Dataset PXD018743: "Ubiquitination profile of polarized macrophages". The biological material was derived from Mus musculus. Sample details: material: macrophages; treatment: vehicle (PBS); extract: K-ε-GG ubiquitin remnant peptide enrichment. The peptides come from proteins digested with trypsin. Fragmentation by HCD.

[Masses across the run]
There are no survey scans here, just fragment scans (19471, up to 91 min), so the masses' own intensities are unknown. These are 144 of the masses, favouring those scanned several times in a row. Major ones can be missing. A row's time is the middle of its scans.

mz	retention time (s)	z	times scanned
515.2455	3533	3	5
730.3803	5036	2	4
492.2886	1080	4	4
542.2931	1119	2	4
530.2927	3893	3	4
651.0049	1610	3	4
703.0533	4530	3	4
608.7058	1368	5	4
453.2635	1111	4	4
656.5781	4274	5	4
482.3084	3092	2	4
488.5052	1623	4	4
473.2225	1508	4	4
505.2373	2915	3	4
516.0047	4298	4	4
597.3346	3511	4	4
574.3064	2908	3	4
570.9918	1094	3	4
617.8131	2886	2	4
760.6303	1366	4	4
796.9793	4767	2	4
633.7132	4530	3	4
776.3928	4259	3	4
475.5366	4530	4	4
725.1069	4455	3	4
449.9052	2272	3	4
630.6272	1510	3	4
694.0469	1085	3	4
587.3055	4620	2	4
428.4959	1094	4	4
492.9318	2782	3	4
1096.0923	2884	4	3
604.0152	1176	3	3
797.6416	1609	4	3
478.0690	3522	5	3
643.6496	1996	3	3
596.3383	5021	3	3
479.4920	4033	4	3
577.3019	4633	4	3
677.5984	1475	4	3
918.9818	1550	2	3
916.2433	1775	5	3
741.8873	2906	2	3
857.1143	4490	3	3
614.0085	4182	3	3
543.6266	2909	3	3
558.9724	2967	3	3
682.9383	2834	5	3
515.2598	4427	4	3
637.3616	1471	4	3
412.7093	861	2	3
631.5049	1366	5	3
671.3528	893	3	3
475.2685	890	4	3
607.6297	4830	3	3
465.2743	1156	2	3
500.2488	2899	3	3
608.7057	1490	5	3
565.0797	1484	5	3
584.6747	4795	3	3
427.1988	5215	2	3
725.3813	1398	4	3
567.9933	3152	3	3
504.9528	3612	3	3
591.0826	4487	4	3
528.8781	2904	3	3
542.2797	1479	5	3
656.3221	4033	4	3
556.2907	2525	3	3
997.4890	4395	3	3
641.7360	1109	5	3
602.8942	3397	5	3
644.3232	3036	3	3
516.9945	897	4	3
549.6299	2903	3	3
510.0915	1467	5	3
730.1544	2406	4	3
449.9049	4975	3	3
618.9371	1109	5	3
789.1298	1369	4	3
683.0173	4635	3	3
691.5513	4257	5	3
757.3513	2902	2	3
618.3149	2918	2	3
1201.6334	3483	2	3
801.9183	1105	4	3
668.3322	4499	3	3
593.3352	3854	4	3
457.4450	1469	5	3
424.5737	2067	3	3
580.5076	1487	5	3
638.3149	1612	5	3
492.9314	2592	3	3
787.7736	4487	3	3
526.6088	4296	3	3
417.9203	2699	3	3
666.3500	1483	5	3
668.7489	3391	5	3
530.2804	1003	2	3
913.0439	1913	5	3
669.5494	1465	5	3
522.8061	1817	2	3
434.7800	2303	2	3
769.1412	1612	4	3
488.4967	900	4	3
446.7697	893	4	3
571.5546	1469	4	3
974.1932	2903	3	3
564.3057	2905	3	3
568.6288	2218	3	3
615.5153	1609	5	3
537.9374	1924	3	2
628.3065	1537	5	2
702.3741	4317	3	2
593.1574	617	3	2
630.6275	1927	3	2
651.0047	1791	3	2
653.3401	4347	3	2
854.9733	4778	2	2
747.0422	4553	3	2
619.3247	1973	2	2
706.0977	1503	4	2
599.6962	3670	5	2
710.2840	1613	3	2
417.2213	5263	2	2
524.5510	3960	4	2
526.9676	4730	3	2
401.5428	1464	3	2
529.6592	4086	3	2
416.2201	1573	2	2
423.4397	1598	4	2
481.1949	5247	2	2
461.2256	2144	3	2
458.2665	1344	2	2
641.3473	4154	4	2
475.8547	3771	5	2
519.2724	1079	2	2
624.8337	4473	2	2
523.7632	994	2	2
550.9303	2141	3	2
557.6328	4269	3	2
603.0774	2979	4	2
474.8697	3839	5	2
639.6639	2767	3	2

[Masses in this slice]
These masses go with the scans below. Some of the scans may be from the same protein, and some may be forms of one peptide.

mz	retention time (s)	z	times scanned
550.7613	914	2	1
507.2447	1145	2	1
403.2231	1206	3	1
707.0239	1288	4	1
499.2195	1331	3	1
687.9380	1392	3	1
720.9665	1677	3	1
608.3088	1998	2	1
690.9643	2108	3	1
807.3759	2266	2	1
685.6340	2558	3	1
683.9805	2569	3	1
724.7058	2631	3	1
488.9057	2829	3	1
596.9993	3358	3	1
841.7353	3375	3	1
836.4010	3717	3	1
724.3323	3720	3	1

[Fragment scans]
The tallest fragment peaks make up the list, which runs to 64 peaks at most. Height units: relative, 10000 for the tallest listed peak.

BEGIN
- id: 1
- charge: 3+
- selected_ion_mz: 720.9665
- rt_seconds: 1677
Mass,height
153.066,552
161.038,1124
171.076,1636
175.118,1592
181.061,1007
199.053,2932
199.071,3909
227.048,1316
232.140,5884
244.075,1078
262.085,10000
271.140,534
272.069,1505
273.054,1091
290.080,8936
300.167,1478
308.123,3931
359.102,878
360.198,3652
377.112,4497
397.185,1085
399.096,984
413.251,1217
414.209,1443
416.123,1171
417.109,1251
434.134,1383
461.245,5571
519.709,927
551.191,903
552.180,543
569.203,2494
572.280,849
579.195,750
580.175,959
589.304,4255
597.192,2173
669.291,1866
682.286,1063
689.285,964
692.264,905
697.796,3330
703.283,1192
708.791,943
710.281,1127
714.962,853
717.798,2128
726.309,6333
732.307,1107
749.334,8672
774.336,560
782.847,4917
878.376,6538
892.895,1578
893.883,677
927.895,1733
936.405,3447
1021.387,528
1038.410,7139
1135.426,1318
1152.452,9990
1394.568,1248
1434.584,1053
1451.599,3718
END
ID: C(+57.02)ESGYIGK(+114.04)NC(+57.02)EC(+57.02)QTQGR
Estimated probability: 0.99
Peak identities:
175.12 → y1
232.14 → y2
262.09 → a2
272.07 → b2-18
290.08 → b2
300.17 → internal GK(+114.04)
308.12 → internal SGY
359.10 → b3-18
360.20 → y3
377.11 → b3
413.25 → internal IGK(+114.04)
414.21 → internal GK(+114.04)N
416.12 → b4-18
434.13 → b4
461.25 → y4
519.71 → y8^2
569.20 → a5
572.28 → y5-17
589.30 → y5
597.19 → b5
682.29 → a6
689.29 → y10-17^2
692.26 → b6-18
697.80 → y10^2
710.28 → b6
714.96 → p-18^3
717.80 → y11-17^2
726.31 → y11^2
732.31 → y6-17
749.33 → y6
774.34 → y12-17^2
782.85 → y12^2
878.38 → y7
892.90 → y14^2
927.90 → y15-17^2
936.41 → y15^2
1021.39 → y8-17
1038.41 → y8
1135.43 → y9-17
1152.45 → y9
1434.58 → y11-17
1451.60 → y11

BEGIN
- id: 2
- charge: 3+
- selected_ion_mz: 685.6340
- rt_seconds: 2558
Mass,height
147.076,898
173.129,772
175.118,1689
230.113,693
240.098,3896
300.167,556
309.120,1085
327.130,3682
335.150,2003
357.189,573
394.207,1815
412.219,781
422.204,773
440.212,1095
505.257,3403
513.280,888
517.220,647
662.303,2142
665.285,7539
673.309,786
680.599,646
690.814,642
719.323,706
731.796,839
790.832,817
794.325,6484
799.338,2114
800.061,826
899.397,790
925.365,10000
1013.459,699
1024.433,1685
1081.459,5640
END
ID: EQSLC(+57.02)GGK(+114.04)GVMEC(+57.02)GIC(+57.02)R
Estimated probability: 0.99
Peak identities:
175.12 → y1
230.11 → a2
240.10 → b2-18
300.17 → internal GK(+114.04)
327.13 → b3-18
335.15 → y2
357.19 → internal GGK(+114.04)
440.21 → b4-18
505.26 → y4
517.22 → internal C(+57.02)GGK(+114.04)
662.30 → y10^2
665.29 → y5
690.81 → y11^2
719.32 → y12^2
790.83 → y13-17^2
794.33 → y6
799.34 → y13^2
899.40 → y15^2
925.37 → y7
1024.43 → y8
1081.46 → y9

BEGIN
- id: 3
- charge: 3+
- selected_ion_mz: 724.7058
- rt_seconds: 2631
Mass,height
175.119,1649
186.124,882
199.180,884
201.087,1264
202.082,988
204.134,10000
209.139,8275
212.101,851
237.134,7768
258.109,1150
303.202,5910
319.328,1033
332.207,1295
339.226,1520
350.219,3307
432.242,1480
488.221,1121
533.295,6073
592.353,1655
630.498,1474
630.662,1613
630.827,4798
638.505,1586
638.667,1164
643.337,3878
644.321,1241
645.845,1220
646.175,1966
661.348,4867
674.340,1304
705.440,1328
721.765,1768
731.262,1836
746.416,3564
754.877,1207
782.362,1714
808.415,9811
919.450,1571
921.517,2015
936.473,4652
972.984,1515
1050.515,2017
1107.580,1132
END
ID: HVLK(+114.04)LTDNSNQFQTEVGK
Estimated probability: 0.99
Peak identities:
186.12 → y2-18
202.08 → internal NS
204.13 → y2
209.14 → a2
237.13 → b2
303.20 → y3
332.21 → b3-18
350.22 → b3
432.24 → y4
533.30 → y5
592.35 → b4
643.34 → y6-18
644.32 → y6-17
661.35 → y6
674.34 → b11-17^2
705.44 → b5
782.36 → y14-17^2
808.42 → y7
919.45 → y8-17
921.52 → b7
936.47 → y8
1050.52 → y9

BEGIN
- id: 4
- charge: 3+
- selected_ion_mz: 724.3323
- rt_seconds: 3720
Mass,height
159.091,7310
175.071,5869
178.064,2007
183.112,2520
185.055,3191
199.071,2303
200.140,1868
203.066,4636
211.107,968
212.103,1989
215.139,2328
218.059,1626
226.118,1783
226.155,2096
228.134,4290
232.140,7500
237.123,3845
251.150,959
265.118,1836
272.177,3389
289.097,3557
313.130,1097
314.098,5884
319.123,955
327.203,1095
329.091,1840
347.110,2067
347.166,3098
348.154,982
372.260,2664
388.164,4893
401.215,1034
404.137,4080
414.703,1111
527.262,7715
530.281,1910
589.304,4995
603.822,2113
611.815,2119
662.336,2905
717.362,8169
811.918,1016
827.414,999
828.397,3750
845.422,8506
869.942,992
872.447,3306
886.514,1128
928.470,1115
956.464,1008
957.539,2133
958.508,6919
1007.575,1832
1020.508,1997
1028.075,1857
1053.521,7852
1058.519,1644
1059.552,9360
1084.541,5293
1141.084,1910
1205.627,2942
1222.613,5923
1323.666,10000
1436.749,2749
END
ID: DSEGC(+57.02)WITYTLQQK(+114.04)DGR
Estimated probability: 0.99
Peak identities:
159.09 → immonium W
175.07 → a2
185.06 → b2-18
203.07 → b2
215.14 → internal IT
218.06 → internal GC(+57.02)
232.14 → y2
237.12 → internal TY-28
265.12 → internal TY
314.10 → b3-18
347.17 → y3
401.22 → internal WIT
404.14 → internal GC(+57.02)W
414.70 → y6-17^2
530.28 → y8^2
589.30 → y4
611.82 → y9^2
662.34 → y10^2
717.36 → y5
811.92 → y12^2
827.41 → y6-18
828.40 → y6-17
845.42 → y6
958.51 → y7
1059.55 → y8
1222.61 → y9
1323.67 → y10
1436.75 → y11

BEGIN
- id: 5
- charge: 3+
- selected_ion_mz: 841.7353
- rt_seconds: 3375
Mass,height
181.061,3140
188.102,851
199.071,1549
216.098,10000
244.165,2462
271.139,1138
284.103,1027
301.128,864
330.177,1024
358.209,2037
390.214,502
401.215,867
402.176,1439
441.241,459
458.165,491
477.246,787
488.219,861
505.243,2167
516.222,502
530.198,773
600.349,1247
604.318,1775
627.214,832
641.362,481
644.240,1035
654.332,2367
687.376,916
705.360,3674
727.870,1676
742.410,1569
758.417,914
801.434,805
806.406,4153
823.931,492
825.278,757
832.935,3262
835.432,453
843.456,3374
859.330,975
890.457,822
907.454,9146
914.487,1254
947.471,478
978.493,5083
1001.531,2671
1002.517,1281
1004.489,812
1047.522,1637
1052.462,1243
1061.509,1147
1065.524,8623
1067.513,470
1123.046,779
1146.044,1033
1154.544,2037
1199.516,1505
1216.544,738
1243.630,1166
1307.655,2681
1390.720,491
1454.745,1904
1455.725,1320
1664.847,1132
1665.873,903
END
ID: SQWNNDNPLFK(+114.04)SATTTVM(+15.99)NPK
Estimated probability: 0.99
Peak identities:
188.10 → a2
199.07 → b2-17
216.10 → b2
244.17 → y2
301.13 → internal WN
330.18 → internal K(+114.04)S
358.21 → y3
390.21 → internal FK(+114.04)
401.22 → internal K(+114.04)SA
402.18 → b3
458.17 → internal NNDN
477.25 → internal FK(+114.04)S
488.22 → y4-17
505.24 → y4
516.22 → b4
530.20 → internal WNND
600.35 → internal PLFK(+114.04)
604.32 → y5
641.36 → y6-64
654.33 → y11^2
705.36 → y6
727.87 → y12^2
742.41 → y7-64
758.42 → internal PLFK(+114.04)SA
806.41 → y7
823.93 → y14-18^2
832.94 → y14^2
843.46 → y8-64
859.33 → b7
907.45 → y8
914.49 → y9-64
947.47 → y16^2
978.49 → y9
1001.53 → y10-64
1004.49 → y17^2
1047.52 → y10-18
1061.51 → y18^2
1065.52 → y10
1146.04 → y19-17^2
1154.54 → y19^2
1199.52 → b10-17
1216.54 → b10
1307.66 → y11
1454.75 → y12
1664.85 → y14

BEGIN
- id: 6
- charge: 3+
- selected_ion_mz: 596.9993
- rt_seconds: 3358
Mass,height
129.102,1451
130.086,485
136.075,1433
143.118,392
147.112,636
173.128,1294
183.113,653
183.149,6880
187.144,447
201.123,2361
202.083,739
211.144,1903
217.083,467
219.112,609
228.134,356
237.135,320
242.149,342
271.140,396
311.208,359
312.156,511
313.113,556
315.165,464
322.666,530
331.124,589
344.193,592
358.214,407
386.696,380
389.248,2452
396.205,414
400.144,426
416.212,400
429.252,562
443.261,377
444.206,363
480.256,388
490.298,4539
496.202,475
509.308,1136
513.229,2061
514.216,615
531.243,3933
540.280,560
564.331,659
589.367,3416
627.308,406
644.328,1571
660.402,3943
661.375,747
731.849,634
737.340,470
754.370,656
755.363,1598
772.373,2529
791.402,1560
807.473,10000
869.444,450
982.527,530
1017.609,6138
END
ID: LSESNIQPIFAVTK(+114.04)K
Estimated probability: 0.99
Peak identities:
129.10 → y1-18
130.09 → y1-17
147.11 → y1
173.13 → a2
183.11 → b2-18
183.15 → internal PI-28
201.12 → b2
202.08 → internal SN
211.14 → internal PI
217.08 → internal SE
219.11 → internal FA
228.13 → internal NI
242.15 → internal IQ
312.16 → b3-18
313.11 → internal ESN-18
315.17 → internal SNI
331.12 → internal ESN
344.19 → internal TK(+114.04)
358.21 → internal PIF
389.25 → y2
429.25 → internal PIFA
443.26 → internal VTK(+114.04)
444.21 → internal ESNI
490.30 → y3
509.31 → y8^2
513.23 → b5-18
514.22 → b5-17
531.24 → b5
564.33 → y9-18^2
589.37 → y4
627.31 → b6-17
644.33 → b6
660.40 → y5
754.37 → b7-18
755.36 → b7-17
772.37 → b7
807.47 → y6
869.44 → b8
982.53 → b9
1017.61 → y8

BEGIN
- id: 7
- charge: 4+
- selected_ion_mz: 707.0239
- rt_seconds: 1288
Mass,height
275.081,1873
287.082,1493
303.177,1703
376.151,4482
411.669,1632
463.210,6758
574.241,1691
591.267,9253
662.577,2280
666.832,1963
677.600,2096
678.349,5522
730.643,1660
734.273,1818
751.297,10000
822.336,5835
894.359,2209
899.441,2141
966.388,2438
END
ID: GSC(+57.02)NC(+57.02)GK(+114.04)C(+57.02)SC(+57.02)KPGYEGSAC(+57.02)QC(+57.02)QR
Estimated probability: 0.65
Other candidates: GSC(+57.02)NC(+57.02)GKC(+57.02)SC(+57.02)K(+114.04)PGYEGSAC(+57.02)QC(+57.02)QR [0.20]
Peak identities for the leading candidate:
275.08 → internal C(+57.02)N
287.08 → b3-18
303.18 → y2
376.15 → y5^2
411.67 → y6^2
463.21 → y3
574.24 → y4-17
591.27 → y4
730.64 → y17^3
734.27 → y5-17
751.30 → y5
822.34 → y6
894.36 → y15^2
966.39 → y8

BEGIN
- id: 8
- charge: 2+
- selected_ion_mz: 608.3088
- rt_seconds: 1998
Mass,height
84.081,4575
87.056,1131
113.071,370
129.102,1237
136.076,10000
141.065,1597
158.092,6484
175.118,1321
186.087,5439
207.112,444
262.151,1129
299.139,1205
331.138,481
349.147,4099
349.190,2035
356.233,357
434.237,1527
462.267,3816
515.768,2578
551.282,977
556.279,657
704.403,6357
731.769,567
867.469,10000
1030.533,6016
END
ID: NAYYK(+114.04)LSSR
Estimated probability: 0.99
Peak identities:
87.06 → a1
136.08 → immonium Y
158.09 → a2
175.12 → y1
186.09 → b2
262.15 → y2
331.14 → b3-18
349.15 → b3
434.24 → y6^2
462.27 → y4
515.77 → y7^2
551.28 → y8^2
704.40 → y5
867.47 → y6
1030.53 → y7

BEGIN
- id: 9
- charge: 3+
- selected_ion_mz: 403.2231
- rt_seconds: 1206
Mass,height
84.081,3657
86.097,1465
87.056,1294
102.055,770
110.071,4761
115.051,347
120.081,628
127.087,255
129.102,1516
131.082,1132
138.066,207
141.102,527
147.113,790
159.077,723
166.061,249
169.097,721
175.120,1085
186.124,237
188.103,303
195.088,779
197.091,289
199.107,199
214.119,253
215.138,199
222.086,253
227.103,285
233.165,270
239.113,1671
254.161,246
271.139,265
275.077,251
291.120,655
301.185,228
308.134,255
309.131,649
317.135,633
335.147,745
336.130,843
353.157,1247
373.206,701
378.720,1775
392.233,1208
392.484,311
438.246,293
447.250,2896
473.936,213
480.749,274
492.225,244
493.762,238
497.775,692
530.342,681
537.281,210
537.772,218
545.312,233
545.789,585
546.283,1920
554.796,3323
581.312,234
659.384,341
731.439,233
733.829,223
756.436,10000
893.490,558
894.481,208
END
ID: VNTHPEK(+114.04)LR
Estimated probability: 0.99
Peak identities:
86.10 → immonium L/I
87.06 → immonium N
102.06 → immonium E
110.07 → immonium H
175.12 → y1
186.12 → a2
197.09 → b2-17
199.11 → internal PE-28
214.12 → b2
227.10 → internal PE
239.11 → internal TH
335.15 → internal NTH-18
353.16 → internal NTH
378.72 → y5^2
438.25 → y6-18^2
447.25 → y6^2
497.78 → y7^2
530.34 → y3
545.79 → y8-18^2
546.28 → y8-17^2
554.80 → y8^2
659.38 → y4
756.44 → y5
893.49 → y6

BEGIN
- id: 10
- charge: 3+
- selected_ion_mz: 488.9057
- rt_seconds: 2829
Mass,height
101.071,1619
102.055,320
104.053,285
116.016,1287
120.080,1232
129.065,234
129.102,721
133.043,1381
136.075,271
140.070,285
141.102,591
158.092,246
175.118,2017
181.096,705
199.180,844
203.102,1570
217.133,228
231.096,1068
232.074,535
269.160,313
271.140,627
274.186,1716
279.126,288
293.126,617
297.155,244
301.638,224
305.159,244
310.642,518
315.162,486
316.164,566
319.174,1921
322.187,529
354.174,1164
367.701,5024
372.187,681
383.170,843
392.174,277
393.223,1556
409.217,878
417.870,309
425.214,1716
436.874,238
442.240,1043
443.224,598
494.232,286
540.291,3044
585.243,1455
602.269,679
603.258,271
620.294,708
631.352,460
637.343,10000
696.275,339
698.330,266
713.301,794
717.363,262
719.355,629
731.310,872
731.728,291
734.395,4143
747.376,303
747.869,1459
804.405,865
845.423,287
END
ID: EK(+114.04)AC(+57.02)QPPFAFR
Estimated probability: 0.99
Peak identities:
101.07 → immonium Q
102.06 → a1
120.08 → immonium F
133.04 → immonium C(cam)
158.09 → y1-17
175.12 → y1
232.07 → internal AC(+57.02)
293.13 → b4-18^2
305.16 → y2-17
316.16 → internal PFA
319.17 → y5^2
322.19 → y2
354.17 → b2-18
367.70 → y6^2
372.19 → b2
393.22 → y3
425.21 → b3-18
443.22 → b3
540.29 → y4
585.24 → b4-18
602.27 → internal K(+114.04)AC(+57.02)Q
603.26 → b4
637.34 → y5
713.30 → b5-18
717.36 → y6-17
731.31 → b5
734.40 → y6
845.42 → y7-17

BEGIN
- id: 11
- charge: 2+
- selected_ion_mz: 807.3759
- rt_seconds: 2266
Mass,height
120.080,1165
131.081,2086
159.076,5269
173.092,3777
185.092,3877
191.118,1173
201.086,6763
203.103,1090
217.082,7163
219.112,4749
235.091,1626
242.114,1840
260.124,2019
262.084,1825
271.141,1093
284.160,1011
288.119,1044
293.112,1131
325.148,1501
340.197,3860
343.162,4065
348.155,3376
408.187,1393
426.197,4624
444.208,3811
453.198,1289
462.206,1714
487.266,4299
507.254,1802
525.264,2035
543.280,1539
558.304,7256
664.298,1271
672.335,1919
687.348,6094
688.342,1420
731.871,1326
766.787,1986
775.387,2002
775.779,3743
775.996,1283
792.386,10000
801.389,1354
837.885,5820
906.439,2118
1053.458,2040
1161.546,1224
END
ID: SATTTVM(+15.99)NPK(+114.04)FAES
Estimated probability: 0.99
Peak identities:
120.08 → immonium F
131.08 → a2
159.08 → b2
217.08 → y2-18
235.09 → y2
242.11 → b3-18
260.12 → b3
288.12 → y3-18
343.16 → b4-18
348.16 → internal FAE
444.21 → b5-18
453.20 → y4
487.27 → internal PK(+114.04)F
543.28 → b6-18
558.30 → internal PK(+114.04)FA
687.35 → internal PK(+114.04)FAE
792.39 → y6
906.44 → y7
1053.46 → y8
1161.55 → b10

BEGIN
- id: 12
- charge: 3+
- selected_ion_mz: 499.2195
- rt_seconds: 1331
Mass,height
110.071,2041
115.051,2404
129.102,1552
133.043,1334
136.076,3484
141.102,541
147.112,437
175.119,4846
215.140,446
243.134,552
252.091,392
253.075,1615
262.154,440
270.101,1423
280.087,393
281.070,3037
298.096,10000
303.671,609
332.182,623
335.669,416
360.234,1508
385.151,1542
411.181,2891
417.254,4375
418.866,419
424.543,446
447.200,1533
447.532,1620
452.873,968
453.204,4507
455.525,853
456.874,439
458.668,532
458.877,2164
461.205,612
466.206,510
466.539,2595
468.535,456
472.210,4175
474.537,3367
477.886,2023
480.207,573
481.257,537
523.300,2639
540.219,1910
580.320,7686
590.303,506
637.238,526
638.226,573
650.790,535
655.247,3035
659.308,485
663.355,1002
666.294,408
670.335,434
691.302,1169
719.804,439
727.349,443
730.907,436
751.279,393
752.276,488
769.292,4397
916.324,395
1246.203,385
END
ID: C(+57.02)HLEDNM(+15.99)YK(+114.04)R
Estimated probability: 0.99
Peak identities:
110.07 → immonium H
133.04 → a1
136.08 → immonium Y
175.12 → y1
215.14 → internal LE-28
243.13 → internal LE
270.10 → a2
280.09 → b2-18
298.10 → b2
385.15 → b6^2
411.18 → b3
417.25 → y2
458.67 → b7^2
477.89 → p-64^3
540.22 → b4
580.32 → y3
637.24 → b5-18
655.25 → b5
659.31 → y9-18^2
663.36 → y4-64
727.35 → y4
751.28 → b6-18
752.28 → b6-17
769.29 → b6
916.32 → b7

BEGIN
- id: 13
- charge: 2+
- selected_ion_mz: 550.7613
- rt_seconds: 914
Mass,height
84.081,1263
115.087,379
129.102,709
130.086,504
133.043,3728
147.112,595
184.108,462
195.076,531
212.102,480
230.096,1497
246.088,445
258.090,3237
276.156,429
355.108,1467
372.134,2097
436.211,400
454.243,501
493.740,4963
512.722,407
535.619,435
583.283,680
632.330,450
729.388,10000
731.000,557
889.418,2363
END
ID: NPC(+57.02)PNK(+114.04)EK
Estimated probability: 0.99
Peak identities:
84.08 → immonium K-17
129.10 → y1-18
130.09 → y1-17
133.04 → immonium C(cam)
147.11 → y1
184.11 → a2
195.08 → b2-17
212.10 → b2
230.10 → internal PC(+57.02)-28
258.09 → internal PC(+57.02)
276.16 → y2
355.11 → b3-17
372.13 → b3
436.21 → y6-18^2
454.24 → internal PNK(+114.04)
493.74 → y7^2
583.28 → internal PNK(+114.04)E
632.33 → y4
729.39 → y5
889.42 → y6

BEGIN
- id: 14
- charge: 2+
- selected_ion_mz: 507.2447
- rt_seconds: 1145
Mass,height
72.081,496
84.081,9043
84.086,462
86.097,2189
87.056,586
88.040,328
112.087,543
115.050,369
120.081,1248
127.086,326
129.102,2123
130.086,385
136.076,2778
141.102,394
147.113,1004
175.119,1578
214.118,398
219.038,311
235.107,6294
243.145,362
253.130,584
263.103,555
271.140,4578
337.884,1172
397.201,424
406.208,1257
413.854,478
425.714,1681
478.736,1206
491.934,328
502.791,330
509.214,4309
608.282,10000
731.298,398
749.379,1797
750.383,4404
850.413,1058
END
ID: YK(+114.04)VSSC(+57.02)R
Estimated probability: 0.70
Peak identities:
72.08 → immonium V
112.09 → immonium R-17
136.08 → immonium Y
175.12 → y1
406.21 → b2
425.71 → y6^2
509.21 → y4
608.28 → y5
850.41 → y6

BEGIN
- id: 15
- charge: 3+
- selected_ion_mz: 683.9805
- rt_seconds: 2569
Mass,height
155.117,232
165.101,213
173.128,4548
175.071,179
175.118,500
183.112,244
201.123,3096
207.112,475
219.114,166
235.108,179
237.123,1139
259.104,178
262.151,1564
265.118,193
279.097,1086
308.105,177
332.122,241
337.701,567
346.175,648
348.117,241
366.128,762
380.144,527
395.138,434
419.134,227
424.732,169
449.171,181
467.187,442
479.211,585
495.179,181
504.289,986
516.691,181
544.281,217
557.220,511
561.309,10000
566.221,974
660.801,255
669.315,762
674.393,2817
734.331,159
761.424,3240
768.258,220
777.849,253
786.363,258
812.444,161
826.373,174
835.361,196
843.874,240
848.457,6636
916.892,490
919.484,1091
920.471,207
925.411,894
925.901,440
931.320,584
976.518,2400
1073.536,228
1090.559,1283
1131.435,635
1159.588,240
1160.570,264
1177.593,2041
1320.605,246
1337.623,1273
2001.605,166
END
ID: VTYDSFC(+57.02)SNGASSIGK(+114.04)SR
Estimated probability: 0.99
Peak identities:
173.13 → a2
175.07 → internal SS
175.12 → y1
183.11 → b2-18
201.12 → b2
207.11 → internal SF-28
235.11 → internal SF
237.12 → internal TY-28
259.10 → internal SNG
262.15 → y2
265.12 → internal TY
279.10 → internal YD
308.11 → internal FC(+57.02)
337.70 → y5^2
346.18 → b3-18
348.12 → internal YDS-18
366.13 → internal YDS
380.14 → internal TYD
395.14 → internal SFC(+57.02)
419.13 → internal C(+57.02)SNG
424.73 → y7^2
479.21 → b4
504.29 → y3
544.28 → y4-17
561.31 → y4
660.80 → y12-17^2
669.32 → y12^2
674.39 → y5
734.33 → y13-17^2
761.42 → y6
777.85 → y14-17^2
786.36 → y14^2
835.36 → y15-17^2
843.87 → y15^2
848.46 → y7
916.89 → y16-17^2
919.48 → y8
925.41 → y16^2
976.52 → y9
1073.54 → y10-17
1090.56 → y10
1131.44 → b10
1159.59 → y11-18
1160.57 → y11-17
1177.59 → y11
1320.61 → y12-17
1337.62 → y12

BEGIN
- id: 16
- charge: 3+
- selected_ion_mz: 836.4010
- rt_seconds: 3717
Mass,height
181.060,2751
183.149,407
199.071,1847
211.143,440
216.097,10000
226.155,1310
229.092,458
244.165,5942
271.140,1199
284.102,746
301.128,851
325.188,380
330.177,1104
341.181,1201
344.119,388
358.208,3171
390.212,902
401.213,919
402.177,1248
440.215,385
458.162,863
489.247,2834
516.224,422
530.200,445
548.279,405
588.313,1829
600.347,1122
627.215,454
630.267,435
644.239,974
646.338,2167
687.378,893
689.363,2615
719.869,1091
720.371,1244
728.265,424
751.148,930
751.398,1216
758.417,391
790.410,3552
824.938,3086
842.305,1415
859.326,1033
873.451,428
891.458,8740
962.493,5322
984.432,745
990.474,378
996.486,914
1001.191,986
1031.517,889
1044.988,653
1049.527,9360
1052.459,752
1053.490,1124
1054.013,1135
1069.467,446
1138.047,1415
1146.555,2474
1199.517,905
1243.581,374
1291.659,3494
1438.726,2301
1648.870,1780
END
Relative to scan 5, this peptide measures about 16.00 Da lighter. Shared peaks include that scan's b2, b3, b4, b7, y2 and y3. Shifted by that mass: scan 5's y4 to 489.25, y5 to 588.31, y6 to 689.36, y7 to 790.41, y8 to 891.46.
ID: SQWNNDNPLFK(+114.04)SATTTVMNPK
Estimated probability: 0.99
Peak identities:
183.15 → internal PL-28
199.07 → b2-17
211.14 → internal PL
216.10 → b2
226.16 → y2-18
229.09 → internal NN
244.17 → y2
301.13 → internal WN
325.19 → internal NPL
330.18 → internal K(+114.04)S
341.18 → y3-17
344.12 → internal NND
358.21 → y3
390.21 → internal FK(+114.04)
401.21 → internal K(+114.04)SA
402.18 → b3
440.22 → internal DNPL
458.16 → internal NNDN
489.25 → y4
516.22 → b4
530.20 → internal WNND
548.28 → internal FK(+114.04)SA
588.31 → y5
600.35 → internal PLFK(+114.04)
630.27 → b5
646.34 → y11^2
687.38 → internal PLFK(+114.04)S
689.36 → y6
719.87 → y12^2
720.37 → y12^2 isotope
728.27 → b6-17
758.42 → internal PLFK(+114.04)SA
790.41 → y7
824.94 → y14^2
842.31 → b7-17
859.33 → b7
873.45 → y8-18
891.46 → y8
962.49 → y9
996.49 → y17^2
1031.52 → y10-18
1049.53 → y10
1069.47 → b9
1138.05 → y19-17^2
1146.56 → y19^2
1199.52 → b10-17
1291.66 → y11
1438.73 → y12
1648.87 → y14

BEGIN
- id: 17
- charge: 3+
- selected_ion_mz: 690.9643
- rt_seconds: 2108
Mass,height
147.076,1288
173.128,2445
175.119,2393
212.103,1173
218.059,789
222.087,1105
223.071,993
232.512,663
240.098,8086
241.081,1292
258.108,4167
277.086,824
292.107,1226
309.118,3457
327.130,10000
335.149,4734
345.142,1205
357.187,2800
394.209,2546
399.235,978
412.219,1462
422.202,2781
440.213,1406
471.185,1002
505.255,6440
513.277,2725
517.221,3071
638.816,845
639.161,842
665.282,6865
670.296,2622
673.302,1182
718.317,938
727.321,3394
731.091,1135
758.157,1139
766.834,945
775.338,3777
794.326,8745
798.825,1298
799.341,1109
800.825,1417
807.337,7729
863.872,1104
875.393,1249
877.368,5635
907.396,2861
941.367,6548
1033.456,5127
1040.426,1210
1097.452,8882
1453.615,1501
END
Compared with scan 2, this peptide measures about 15.99 Da heavier. Shared peaks include scan 2's y1, y2, y4, y5 and y6. Shifted by that mass, divided by the ion's charge: that scan's y7 to 941.37, y8 to 1040.43, y9 to 1097.45, y10^2 to 670.30, y12^2 to 727.32.
ID: EQSLC(+57.02)GGK(+114.04)GVM(+15.99)EC(+57.02)GIC(+57.02)R
Estimated probability: 0.99
Peak identities:
175.12 → y1
218.06 → internal C(+57.02)G
240.10 → b2-18
241.08 → b2-17
258.11 → b2
277.09 → internal M(+15.99)E
327.13 → b3-18
335.15 → y2
345.14 → b3
357.19 → internal GGK(+114.04)
399.24 → internal K(+114.04)GV
440.21 → b4-18
471.19 → y7^2
505.26 → y4
517.22 → internal C(+57.02)GGK(+114.04)
665.28 → y5
670.30 → y10^2
718.32 → y12-18^2
727.32 → y12^2
775.34 → y13-64^2
794.33 → y6
798.83 → y13-17^2
807.34 → y13^2
863.87 → y14^2
875.39 → y15-64^2
877.37 → y7-64
907.40 → y15^2
941.37 → y7
1033.46 → y9-64
1040.43 → y8
1097.45 → y9
1453.62 → y12

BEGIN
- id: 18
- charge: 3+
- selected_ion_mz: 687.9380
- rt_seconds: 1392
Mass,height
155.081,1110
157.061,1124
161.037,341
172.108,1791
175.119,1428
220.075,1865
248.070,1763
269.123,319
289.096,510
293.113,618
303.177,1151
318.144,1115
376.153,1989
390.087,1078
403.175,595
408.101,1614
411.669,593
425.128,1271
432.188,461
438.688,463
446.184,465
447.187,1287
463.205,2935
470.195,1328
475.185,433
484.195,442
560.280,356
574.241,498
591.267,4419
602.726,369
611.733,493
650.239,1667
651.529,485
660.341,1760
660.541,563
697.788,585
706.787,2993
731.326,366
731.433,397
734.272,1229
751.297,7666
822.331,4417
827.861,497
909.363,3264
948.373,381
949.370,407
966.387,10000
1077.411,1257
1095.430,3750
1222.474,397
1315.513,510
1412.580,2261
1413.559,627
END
ID: C(+57.02)SC(+57.02)K(+114.04)PGYEGSAC(+57.02)QC(+57.02)QR
Estimated probability: 0.99
Peak identities:
155.08 → internal PG
175.12 → y1
220.08 → a2
248.07 → b2
289.10 → internal C(+57.02)Q
293.11 → internal YE
303.18 → y2
318.14 → internal PGY
376.15 → y5^2
390.09 → b3-18
403.18 → internal C(+57.02)K(+114.04)
408.10 → b3
411.67 → y6^2
446.18 → y3-17
447.19 → internal PGYE
463.21 → y3
475.19 → b7-18^2
484.20 → b7^2
560.28 → internal K(+114.04)PGY
574.24 → y4-17
591.27 → y4
611.73 → b10-18^2
650.24 → b4
697.79 → y12-18^2
706.79 → y12^2
734.27 → y5-17
751.30 → y5
822.33 → y6
827.86 → y13^2
909.36 → y7
948.37 → y8-18
949.37 → b7-18
966.39 → y8
1077.41 → y9-18
1095.43 → y9
1315.51 → y11
1412.58 → y12

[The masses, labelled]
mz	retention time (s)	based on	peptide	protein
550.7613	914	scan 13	NPC(+57.02)PNK(+114.04)EK	Itgb2
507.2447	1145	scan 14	YK(+114.04)VSSC(+57.02)R (uncertain)	Itgb2, if the peptide is right
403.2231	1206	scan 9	VNTHPEK(+114.04)LR	Itgb2
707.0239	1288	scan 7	GSC(+57.02)NC(+57.02)GK(+114.04)C(+57.02)SC(+57.02)KPGYEGSAC(+57.02)QC(+57.02)QR (site uncertain)	Itgb2
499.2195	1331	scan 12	C(+57.02)HLEDNM(+15.99)YK(+114.04)R	Itgb2
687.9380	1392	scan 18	C(+57.02)SC(+57.02)K(+114.04)PGYEGSAC(+57.02)QC(+57.02)QR	Itgb2
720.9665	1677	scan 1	C(+57.02)ESGYIGK(+114.04)NC(+57.02)EC(+57.02)QTQGR	Itgb2
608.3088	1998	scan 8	NAYYK(+114.04)LSSR	Itgb2
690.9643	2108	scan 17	EQSLC(+57.02)GGK(+114.04)GVM(+15.99)EC(+57.02)GIC(+57.02)R	Itgb2
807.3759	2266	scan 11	SATTTVM(+15.99)NPK(+114.04)FAES	Itgb2
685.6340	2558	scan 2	EQSLC(+57.02)GGK(+114.04)GVMEC(+57.02)GIC(+57.02)R	Itgb2
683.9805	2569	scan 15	VTYDSFC(+57.02)SNGASSIGK(+114.04)SR	Itgb2
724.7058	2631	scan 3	HVLK(+114.04)LTDNSNQFQTEVGK	Itgb2
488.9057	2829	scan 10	EK(+114.04)AC(+57.02)QPPFAFR	Itgb2
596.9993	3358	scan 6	LSESNIQPIFAVTK(+114.04)K	Itgb2
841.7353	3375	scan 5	SQWNNDNPLFK(+114.04)SATTTVM(+15.99)NPK	Itgb2
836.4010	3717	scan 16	SQWNNDNPLFK(+114.04)SATTTVMNPK	Itgb2
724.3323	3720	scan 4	DSEGC(+57.02)WITYTLQQK(+114.04)DGR	Itgb2

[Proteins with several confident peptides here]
- Scans 1, 2, 3, 4, 5, 6, 7, 8, 9, 10, 11, 12, 13, 15, 16, 17 and 18: 15 peptides of Integrin beta-2 (Itgb2, P11835). These scans cover residues 181-224, 287-296, 312-326, 359-367, 381-398, 456-489, 556-578, 668-684 and 747-771 of its 771 residues. Scan 14 may belong here too.